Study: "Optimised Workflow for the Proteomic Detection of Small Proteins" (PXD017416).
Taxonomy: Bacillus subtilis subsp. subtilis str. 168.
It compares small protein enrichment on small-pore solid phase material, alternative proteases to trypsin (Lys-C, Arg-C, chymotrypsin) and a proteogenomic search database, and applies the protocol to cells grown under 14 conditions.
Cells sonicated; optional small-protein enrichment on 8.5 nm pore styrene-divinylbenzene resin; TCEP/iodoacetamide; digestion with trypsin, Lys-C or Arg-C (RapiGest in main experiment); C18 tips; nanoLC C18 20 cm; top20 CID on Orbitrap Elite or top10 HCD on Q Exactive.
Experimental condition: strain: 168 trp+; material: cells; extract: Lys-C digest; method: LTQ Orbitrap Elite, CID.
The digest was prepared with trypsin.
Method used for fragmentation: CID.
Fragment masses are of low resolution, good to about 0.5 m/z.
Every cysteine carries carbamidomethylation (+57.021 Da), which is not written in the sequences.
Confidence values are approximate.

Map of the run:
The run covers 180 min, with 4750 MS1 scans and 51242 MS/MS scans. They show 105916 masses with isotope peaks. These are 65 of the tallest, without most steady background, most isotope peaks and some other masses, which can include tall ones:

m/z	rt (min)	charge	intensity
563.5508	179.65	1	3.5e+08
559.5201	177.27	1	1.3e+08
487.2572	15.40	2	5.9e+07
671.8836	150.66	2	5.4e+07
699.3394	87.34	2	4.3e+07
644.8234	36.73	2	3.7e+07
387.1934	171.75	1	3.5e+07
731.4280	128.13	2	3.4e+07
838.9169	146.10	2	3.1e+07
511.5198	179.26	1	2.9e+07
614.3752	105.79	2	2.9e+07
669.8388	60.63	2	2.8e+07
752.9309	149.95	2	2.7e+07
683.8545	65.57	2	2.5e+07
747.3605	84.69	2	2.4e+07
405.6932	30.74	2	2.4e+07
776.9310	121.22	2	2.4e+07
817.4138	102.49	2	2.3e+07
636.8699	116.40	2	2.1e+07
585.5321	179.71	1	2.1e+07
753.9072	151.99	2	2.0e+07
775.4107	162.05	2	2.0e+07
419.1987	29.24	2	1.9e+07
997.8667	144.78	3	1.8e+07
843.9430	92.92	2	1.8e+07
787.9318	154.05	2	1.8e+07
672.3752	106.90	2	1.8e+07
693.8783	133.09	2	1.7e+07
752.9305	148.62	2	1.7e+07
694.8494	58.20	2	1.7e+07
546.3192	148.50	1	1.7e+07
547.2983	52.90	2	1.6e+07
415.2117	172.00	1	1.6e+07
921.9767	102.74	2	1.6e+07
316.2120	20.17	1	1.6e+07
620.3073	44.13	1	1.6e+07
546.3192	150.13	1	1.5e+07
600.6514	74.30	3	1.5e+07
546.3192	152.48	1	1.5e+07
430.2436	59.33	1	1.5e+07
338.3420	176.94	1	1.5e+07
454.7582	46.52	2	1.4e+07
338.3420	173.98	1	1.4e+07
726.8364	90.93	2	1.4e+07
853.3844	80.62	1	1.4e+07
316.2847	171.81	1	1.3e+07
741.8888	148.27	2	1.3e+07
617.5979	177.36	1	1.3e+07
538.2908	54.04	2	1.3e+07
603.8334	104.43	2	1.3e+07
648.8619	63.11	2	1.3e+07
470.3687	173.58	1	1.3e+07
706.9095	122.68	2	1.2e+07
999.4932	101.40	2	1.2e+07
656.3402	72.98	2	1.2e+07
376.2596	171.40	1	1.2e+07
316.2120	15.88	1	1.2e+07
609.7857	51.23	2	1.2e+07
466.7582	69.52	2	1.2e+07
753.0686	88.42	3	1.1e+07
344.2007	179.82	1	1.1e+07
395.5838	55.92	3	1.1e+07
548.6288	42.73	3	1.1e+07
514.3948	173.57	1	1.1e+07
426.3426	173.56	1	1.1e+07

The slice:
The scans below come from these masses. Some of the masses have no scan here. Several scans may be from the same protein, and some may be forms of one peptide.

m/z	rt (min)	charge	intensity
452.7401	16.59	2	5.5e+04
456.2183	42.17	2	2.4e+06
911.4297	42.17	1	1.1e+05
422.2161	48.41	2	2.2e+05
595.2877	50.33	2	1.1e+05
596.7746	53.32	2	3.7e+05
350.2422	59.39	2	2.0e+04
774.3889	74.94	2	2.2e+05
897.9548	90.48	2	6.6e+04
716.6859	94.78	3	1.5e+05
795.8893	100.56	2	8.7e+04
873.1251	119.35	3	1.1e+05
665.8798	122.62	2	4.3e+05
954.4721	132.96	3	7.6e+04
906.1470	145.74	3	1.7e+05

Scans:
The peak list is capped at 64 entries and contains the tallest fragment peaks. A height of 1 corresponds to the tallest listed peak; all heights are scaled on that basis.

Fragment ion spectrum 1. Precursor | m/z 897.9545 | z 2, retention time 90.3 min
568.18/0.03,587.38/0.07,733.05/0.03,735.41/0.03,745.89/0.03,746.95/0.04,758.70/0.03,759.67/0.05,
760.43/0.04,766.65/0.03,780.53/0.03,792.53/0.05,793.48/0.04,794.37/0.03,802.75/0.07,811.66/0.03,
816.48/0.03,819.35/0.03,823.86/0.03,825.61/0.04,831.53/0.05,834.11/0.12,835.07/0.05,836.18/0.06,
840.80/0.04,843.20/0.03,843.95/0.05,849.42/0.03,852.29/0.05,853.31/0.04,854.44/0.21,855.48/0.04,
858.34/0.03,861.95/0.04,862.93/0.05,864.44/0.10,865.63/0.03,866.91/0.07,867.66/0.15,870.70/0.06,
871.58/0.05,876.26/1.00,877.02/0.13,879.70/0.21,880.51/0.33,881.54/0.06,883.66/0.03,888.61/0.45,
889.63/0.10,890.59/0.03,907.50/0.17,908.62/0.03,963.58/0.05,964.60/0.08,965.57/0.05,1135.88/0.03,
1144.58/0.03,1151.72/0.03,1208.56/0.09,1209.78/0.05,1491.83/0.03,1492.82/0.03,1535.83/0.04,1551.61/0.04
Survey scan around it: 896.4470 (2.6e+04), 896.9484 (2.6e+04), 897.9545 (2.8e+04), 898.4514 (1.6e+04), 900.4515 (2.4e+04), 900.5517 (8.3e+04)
Peptide: [Carbamyl]-AYTTRVGDGPFPTELK, probability 0.80 or other, probability 0.20
Peaks accounted for:
587.38 y5
735.41 b6
792.53 b7
831.53 y7
888.61 y8
889.63 y8 isotope
907.50 b8
908.62 b8 isotope
964.60 b9
965.57 b9 isotope
1208.56 b11
1535.83 b14

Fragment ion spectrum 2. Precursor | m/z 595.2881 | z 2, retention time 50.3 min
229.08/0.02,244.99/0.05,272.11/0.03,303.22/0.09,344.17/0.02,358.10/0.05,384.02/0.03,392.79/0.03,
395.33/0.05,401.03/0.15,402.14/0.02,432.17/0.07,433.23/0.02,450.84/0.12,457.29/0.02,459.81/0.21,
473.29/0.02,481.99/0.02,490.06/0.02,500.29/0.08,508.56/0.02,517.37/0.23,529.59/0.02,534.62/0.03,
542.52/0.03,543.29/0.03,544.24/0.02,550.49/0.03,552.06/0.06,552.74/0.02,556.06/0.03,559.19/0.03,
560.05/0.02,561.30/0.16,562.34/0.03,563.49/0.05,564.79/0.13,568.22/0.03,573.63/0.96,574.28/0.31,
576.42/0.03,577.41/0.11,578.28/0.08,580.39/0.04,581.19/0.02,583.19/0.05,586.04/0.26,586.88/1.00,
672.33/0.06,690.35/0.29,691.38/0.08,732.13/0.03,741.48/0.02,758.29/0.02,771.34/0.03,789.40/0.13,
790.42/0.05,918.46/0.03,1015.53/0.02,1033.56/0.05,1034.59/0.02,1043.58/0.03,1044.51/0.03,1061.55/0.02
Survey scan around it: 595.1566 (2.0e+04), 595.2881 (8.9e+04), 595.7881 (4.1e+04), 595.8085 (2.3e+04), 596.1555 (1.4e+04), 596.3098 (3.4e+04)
Peptide: [Carbamyl]-LDEVEEERK, probability 0.90
Peaks accounted for:
272.11 b2
303.22 y2
395.33 y6 2+
401.03 b3
402.14 b3 isotope
432.17 y3
433.23 y3 isotope
450.84 y7-H2O 2+
459.81 y7 2+
500.29 b4
517.37 y8 2+
543.29 y4-H2O
561.30 y4
562.34 y4 isotope
586.04 prec-H2O 2+
672.33 y5-H2O
690.35 y5
691.38 y5 isotope
758.29 b6
771.34 y6-H2O
789.40 y6
790.42 y6 isotope
918.46 y7
1033.56 y8
1034.59 y8 isotope
1043.58 b8
1044.51 b8 isotope

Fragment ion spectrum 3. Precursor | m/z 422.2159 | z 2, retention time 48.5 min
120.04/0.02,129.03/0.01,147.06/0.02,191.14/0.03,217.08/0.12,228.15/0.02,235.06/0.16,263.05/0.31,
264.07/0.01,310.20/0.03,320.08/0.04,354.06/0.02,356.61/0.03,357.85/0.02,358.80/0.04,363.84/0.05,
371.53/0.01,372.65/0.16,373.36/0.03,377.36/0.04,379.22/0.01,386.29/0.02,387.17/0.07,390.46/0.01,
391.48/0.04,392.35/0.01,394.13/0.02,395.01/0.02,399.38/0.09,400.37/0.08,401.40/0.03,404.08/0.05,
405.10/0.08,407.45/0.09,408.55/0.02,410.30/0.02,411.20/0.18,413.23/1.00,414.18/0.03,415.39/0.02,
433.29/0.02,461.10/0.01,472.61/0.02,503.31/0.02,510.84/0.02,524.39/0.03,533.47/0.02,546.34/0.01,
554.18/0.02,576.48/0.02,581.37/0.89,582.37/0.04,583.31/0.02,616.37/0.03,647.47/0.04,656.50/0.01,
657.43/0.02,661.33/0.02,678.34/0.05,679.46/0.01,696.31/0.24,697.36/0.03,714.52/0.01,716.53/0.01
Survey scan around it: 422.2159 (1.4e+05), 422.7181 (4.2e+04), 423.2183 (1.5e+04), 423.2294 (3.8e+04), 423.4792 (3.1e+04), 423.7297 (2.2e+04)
Peptide: FDGITYK, probability 0.99
Peaks accounted for:
235.06 a2
263.05 b2
310.20 y2
320.08 b3
411.20 y3
413.23 prec-H2O 2+
433.29 b4
524.39 y4
581.37 y5
582.37 y5 isotope
678.34 y6-H2O
679.46 y6-H2O isotope
696.31 y6

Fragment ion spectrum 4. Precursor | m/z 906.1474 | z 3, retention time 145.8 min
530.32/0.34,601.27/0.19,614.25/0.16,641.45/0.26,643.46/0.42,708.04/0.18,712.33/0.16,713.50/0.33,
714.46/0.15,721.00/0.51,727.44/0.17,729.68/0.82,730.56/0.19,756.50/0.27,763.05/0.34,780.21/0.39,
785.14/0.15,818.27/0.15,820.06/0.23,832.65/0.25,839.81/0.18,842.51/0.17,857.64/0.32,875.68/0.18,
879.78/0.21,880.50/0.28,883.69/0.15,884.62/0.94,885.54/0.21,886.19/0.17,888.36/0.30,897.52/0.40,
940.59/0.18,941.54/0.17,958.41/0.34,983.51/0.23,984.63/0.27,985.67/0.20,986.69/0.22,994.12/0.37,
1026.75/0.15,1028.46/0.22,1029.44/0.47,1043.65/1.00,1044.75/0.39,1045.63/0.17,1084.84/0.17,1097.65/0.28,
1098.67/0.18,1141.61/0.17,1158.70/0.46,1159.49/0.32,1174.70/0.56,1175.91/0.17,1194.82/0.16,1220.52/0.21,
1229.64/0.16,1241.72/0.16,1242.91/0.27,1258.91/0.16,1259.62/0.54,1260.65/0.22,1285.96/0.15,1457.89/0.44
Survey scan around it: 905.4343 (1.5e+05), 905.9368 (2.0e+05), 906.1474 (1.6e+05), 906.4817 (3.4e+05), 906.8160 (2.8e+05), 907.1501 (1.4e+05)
Peptide: TLNACGIEVAETPSVMGETLIK[Carbamyl]VLK, probability 0.90
Peaks accounted for:
530.32 y4
643.46 y5
712.33 b7-H2O
713.50 b14-H2O 2+
729.68 y13 2+
756.50 y6
763.05 b15-H2O 2+
780.21 y14 2+
857.64 y7
958.41 b9
986.69 y8
994.12 y18 2+
1028.46 b20-H2O 2+
1029.44 b10
1043.65 y9
1044.75 y9 isotope
1158.70 b11
1174.70 y10
1194.82 y22 2+
1259.62 b12
1260.65 b12 isotope
1285.96 b24 2+
1457.89 y13

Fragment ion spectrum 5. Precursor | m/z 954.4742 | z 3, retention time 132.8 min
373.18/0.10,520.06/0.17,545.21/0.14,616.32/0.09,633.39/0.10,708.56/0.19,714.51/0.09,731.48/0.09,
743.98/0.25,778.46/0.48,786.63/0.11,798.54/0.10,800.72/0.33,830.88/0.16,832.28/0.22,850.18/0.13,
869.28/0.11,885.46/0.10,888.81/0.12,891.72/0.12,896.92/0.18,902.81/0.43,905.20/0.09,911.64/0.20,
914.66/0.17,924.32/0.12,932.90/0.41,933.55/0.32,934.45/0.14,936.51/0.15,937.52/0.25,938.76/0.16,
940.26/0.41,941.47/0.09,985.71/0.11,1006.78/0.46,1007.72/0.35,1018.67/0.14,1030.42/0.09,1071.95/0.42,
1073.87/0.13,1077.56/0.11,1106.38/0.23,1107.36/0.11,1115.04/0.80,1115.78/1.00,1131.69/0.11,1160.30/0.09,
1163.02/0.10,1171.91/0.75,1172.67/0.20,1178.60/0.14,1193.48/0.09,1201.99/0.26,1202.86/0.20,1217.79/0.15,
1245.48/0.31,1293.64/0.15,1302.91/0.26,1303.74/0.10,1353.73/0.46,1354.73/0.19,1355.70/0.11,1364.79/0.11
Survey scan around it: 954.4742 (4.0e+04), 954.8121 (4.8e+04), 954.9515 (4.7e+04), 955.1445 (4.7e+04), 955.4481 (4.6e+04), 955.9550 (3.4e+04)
Peptide: [Carbamyl]-ITDFLSENAEVIARYQGGNNAGHTIK, probability 0.30 or other, probability 0.70
Peaks accounted for:
373.18 b3
520.06 b4
633.39 b5
708.56 y13 2+
743.98 y14 2+ or y21 3+
800.72 y15 2+
850.18 y16 2+
902.81 y25 3+
911.64 y9
914.66 y17 2+
1006.78 y19 2+
1071.95 y20 2+
1115.04 y21 2+
1171.91 y22 2+
1245.48 y23 2+
1302.91 y24 2+

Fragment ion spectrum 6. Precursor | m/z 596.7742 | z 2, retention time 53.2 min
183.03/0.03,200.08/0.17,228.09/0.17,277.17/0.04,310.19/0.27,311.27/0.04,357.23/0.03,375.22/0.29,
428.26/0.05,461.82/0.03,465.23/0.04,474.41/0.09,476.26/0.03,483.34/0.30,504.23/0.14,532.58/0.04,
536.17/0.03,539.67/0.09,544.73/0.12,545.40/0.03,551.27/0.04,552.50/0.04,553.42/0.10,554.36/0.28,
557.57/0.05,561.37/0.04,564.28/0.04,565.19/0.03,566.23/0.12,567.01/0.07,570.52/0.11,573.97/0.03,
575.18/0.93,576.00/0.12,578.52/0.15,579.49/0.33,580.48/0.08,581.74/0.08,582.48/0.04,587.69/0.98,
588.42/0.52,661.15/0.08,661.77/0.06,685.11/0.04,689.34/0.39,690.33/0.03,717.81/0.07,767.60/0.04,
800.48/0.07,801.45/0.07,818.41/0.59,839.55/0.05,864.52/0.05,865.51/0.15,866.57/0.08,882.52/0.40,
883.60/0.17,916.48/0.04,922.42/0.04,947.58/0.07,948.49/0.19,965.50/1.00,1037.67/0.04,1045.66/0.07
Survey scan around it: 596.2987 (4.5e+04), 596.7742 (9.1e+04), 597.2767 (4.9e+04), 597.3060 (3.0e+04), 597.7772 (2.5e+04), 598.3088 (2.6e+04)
Peptide: NLFETCK[Carbamyl]TH, probability 0.90
Peaks accounted for:
200.08 a2
228.09 b2
357.23 b3-H2O
375.22 b3
428.26 y3
474.41 y7-H2O 2+
476.26 a4
483.34 y7 2+
504.23 b4
539.67 y8 2+
587.69 prec-H2O 2+
689.34 y5
690.33 y5 isotope
818.41 y6
948.49 y7-NH3
965.50 y7

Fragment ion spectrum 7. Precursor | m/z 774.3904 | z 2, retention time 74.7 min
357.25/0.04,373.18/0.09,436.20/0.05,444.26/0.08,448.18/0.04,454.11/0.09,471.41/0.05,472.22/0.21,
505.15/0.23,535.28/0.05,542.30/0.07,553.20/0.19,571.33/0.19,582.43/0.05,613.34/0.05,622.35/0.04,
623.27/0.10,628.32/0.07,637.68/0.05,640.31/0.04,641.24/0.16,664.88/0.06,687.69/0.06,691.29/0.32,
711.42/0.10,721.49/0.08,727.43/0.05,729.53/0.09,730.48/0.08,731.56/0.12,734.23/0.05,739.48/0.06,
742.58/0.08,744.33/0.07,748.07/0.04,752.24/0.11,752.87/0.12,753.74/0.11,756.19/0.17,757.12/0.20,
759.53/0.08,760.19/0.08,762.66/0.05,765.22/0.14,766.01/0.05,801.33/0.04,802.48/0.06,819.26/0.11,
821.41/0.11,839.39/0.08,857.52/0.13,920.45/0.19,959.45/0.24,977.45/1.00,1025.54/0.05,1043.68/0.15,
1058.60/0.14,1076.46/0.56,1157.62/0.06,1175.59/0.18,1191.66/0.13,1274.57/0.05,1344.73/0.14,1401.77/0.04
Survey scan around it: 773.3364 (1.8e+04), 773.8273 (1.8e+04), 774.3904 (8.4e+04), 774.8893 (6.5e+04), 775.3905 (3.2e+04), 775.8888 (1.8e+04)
Peptide: SSVVVVGTQWGDEGK, probability 0.99
Peaks accounted for:
373.18 b4
444.26 a5
448.18 y4
472.22 b5
505.15 y5
553.20 b6-H2O
571.33 b6
628.32 b7
691.29 y6
711.42 b8-H2O
729.53 b8
765.22 prec-H2O 2+
801.33 y7-H2O
819.26 y7
839.39 b9-H2O
857.52 b9
920.45 y8
959.45 y9-H2O
977.45 y9
1025.54 b10-H2O
1043.68 b10
1076.46 y10
1157.62 y11-H2O
1175.59 y11
1274.57 y12
1344.73 b13
1401.77 b14

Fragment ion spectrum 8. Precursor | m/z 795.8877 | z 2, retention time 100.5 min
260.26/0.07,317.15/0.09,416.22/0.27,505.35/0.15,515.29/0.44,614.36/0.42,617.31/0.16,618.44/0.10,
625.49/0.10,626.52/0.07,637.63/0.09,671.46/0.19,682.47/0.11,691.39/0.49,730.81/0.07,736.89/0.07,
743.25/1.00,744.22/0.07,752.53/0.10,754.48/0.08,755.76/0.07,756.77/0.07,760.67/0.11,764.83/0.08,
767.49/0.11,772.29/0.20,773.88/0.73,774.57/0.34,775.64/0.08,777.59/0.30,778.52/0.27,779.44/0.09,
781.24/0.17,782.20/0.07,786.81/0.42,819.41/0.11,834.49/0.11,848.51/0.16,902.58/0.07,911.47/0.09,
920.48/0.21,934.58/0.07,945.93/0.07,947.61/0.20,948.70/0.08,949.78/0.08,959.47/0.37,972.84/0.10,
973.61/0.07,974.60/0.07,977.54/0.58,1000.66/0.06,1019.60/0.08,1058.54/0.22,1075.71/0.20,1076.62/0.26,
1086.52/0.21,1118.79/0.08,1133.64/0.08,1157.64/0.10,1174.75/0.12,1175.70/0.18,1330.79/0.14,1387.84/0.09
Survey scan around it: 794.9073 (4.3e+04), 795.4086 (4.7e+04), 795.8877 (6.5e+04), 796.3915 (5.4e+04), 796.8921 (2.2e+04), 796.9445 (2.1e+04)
Relative to scan 7, this peptide measures about 42.99 Da heavier. Shared peaks include scan 7's y5, y6, y7, y8, y9, y10 and y11. Moved by the same mass: scan 7's b4 to 416.22, b5 to 515.29, b6 to 614.36, b7 to 671.46, b8 to 772.29.
Peptide: [Carbamyl]-SSVVVVGTQWGDEGK, probability 0.90
Peaks accounted for:
317.15 b3
416.22 b4
505.35 y5
515.29 b5
614.36 b6
671.46 b7
691.39 y6
730.81 y14 2+
754.48 b8-H2O
772.29 b8
786.81 prec-H2O 2+
819.41 y7
902.58 y8-H2O
920.48 y8
977.54 y9
1058.54 y10-H2O or a10
1076.62 y10
1086.52 b10
1157.64 y11-H2O
1175.70 y11
1387.84 b13

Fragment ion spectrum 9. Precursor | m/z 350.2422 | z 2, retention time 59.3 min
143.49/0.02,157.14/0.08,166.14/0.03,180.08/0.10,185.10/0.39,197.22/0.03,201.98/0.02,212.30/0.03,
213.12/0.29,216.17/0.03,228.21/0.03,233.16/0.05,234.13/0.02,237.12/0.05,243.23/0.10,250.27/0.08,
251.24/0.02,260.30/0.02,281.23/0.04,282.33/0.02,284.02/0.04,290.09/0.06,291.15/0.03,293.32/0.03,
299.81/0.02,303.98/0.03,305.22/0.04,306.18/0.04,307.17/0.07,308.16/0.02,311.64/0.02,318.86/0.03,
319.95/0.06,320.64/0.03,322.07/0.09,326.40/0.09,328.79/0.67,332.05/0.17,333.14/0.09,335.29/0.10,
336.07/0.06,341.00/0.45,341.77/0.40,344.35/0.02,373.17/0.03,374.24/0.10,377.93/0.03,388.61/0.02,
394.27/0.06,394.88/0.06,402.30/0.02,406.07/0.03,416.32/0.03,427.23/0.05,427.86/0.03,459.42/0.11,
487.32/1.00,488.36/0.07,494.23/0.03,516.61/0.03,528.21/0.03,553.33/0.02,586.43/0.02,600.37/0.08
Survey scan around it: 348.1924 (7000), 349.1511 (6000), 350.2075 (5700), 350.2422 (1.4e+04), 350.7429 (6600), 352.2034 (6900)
Peptide: no peptide assigned

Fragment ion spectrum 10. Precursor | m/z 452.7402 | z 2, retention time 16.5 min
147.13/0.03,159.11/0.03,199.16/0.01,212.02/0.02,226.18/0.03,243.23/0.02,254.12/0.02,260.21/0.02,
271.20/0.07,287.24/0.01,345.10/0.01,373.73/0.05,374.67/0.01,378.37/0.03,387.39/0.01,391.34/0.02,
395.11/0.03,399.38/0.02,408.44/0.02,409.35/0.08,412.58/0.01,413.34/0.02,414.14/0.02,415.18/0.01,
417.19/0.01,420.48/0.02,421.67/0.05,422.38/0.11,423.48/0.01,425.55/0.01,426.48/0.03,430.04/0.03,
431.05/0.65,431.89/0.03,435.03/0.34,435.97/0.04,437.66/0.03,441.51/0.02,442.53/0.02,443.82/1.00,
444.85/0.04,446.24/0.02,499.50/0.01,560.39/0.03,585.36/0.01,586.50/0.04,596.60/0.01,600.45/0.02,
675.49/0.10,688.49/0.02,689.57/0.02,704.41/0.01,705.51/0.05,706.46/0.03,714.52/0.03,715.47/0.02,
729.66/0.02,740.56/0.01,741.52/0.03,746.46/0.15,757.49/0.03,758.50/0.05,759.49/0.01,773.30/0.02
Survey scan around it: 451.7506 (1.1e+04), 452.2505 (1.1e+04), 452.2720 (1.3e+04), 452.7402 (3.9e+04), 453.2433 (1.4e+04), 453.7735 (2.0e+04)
Peptide: GTADEK[Carbamyl]IK, probability 0.90
Peaks accounted for:
147.13 y1
159.11 b2
243.23 y2-NH3
373.73 y6 2+
431.05 y3
431.89 y3 isotope
443.82 prec-H2O 2+
560.39 y4
675.49 y5
741.52 b7-NH3
746.46 y6
758.50 b7
759.49 b7 isotope

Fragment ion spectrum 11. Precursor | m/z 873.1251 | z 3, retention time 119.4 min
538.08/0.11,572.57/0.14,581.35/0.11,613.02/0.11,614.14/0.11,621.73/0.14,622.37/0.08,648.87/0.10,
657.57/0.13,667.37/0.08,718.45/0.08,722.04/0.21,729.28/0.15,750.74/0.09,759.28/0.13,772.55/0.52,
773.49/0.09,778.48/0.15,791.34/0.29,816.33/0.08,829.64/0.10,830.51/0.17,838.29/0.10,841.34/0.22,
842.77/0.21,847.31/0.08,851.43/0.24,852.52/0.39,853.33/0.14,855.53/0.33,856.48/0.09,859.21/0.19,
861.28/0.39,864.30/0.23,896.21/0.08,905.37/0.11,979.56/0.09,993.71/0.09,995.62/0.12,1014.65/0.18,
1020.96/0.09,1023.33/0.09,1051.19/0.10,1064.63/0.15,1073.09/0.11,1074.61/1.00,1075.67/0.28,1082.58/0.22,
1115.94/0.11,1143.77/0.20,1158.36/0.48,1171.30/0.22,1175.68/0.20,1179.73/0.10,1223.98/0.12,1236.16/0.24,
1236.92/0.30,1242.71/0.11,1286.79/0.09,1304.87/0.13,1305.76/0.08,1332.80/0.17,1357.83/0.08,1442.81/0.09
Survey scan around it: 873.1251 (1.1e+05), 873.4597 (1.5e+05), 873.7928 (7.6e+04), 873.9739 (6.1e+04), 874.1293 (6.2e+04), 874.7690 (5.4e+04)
Peptide: [Carbamyl]-IKTLNACGIEVAETPSVMGETLIK, probability 0.45 or IK[Carbamyl]TLNACGIEVAETPSVMGETLIK, probability 0.10 or other, probability 0.45
These differ only in where the modification sits.
Peaks accounted for (best match):
538.08 y10 2+
572.57 b10 2+
657.57 b12 2+
667.37 b6-NH3
722.04 b13 2+
772.55 b14 2+
791.34 y7
816.33 a7
855.53 b16-H2O 2+
859.21 y16 2+
979.56 b18 2+
1014.65 b9
1074.61 y10
1075.67 y10 isotope
1143.77 b10
1158.36 y22-H2O 2+
1175.68 y11
1179.73 b22 2+
1236.16 b23 2+
1242.71 b11
1304.87 y12
1305.76 y12 isotope
1357.83 y13-H2O
1442.81 b13

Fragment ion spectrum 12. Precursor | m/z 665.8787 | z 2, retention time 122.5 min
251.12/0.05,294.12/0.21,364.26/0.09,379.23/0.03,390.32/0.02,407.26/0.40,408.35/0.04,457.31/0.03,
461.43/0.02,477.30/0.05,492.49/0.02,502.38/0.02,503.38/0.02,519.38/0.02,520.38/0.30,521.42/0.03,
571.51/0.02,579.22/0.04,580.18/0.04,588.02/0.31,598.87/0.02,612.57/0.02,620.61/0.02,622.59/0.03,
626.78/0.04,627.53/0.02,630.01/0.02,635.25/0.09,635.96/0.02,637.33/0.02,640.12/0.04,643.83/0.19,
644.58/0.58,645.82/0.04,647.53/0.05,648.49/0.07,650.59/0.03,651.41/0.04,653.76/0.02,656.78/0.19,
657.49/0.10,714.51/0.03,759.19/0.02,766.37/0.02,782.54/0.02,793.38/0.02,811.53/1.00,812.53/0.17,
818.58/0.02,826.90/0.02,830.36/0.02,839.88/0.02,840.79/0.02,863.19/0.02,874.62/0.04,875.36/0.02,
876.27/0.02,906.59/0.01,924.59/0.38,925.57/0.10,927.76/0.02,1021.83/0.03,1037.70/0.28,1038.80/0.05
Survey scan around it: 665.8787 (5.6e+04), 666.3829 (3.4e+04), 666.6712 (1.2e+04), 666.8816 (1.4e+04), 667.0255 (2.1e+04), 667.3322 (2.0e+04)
Peptide: [Carbamyl]-LHLIPSGIFYK, probability 0.85 or other, probability 0.15
Peaks accounted for:
294.12 b2
379.23 a3
407.26 b3
408.35 b3 isotope
457.31 y3
492.49 a4
503.38 b4-NH3
519.38 y9 2+
520.38 b4
521.42 b4 isotope
588.02 y10 2+
656.78 prec-H2O 2+
714.51 y6
811.53 y7
812.53 y7 isotope
874.62 b8
924.59 y8
925.57 y8 isotope
1037.70 y9
1038.80 y9 isotope

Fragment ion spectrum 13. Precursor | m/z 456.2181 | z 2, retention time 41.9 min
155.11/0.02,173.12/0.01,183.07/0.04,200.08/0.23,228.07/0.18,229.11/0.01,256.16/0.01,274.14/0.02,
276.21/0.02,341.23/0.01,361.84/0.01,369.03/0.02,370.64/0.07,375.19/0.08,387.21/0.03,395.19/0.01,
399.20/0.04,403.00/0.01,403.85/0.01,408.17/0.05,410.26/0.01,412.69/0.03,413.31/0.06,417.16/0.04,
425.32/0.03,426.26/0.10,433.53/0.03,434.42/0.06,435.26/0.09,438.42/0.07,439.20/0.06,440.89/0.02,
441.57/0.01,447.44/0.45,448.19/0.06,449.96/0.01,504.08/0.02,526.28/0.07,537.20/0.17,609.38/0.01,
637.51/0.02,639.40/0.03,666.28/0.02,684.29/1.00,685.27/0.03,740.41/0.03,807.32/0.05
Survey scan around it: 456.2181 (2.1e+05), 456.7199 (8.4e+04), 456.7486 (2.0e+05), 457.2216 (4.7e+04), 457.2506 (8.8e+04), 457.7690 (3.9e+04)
Against scan 6, the neutral mass is about 281.11 Da lighter. Shared peaks include scan 6's b2, b3 and b4. Moved by the same mass, divided by the ion's charge: scan 6's y5 to 408.17 (y3 here), y6 to 537.20 (y4 here), y7 to 684.29 (y5 here), y8 2+ to 399.20 (y6 2+ here).
Peptide: NLFETCK, probability 0.95
Peaks accounted for:
200.08 a2
228.07 b2
375.19 b3
399.20 y6 2+
408.17 y3
447.44 prec-H2O 2+
504.08 b4
537.20 y4
666.28 y5-H2O
684.29 y5
685.27 y5 isotope

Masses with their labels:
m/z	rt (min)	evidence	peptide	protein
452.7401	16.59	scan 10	GTADEK[Carbamyl]IK	sucD
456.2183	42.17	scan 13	NLFETCK	sucD
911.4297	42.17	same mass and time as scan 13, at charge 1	NLFETCK	sucD
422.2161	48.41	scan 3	FDGITYK	purA
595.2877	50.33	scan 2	[Carbamyl]-LDEVEEERK	purA
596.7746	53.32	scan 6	NLFETCK[Carbamyl]TH	sucD
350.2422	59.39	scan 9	no label	-
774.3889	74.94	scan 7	SSVVVVGTQWGDEGK	purA
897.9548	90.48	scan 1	[Carbamyl]-AYTTRVGDGPFPTELK (uncertain)	purA, if the peptide is right
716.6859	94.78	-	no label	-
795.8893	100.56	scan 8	[Carbamyl]-SSVVVVGTQWGDEGK	purA
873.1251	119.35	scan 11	[Carbamyl]-IKTLNACGIEVAETPSVMGETLIK (only a guess)	sucD, if the peptide is right
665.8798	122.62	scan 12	[Carbamyl]-LHLIPSGIFYK	purA
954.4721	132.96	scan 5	[Carbamyl]-ITDFLSENAEVIARYQGGNNAGHTIK (only a guess)	purA, if the peptide is right
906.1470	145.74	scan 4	TLNACGIEVAETPSVMGETLIK[Carbamyl]VLK	sucD

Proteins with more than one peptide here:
- Scans 2, 3, 7, 8 and 12: 4 peptides of Adenylosuccinate synthetase (purA, P29726). These scans cover residues 2-16, 45-62 and 112-120 of its 430 residues. Scans 1 and 5 may belong here too.
- Scans 4, 6, 10 and 13: 4 peptides of Succinate--CoA ligase [ADP-forming] subunit alpha (sucD, P80865). These scans cover residues 257-289 and 292-300 of its 300 residues. Scan 11 may belong here too.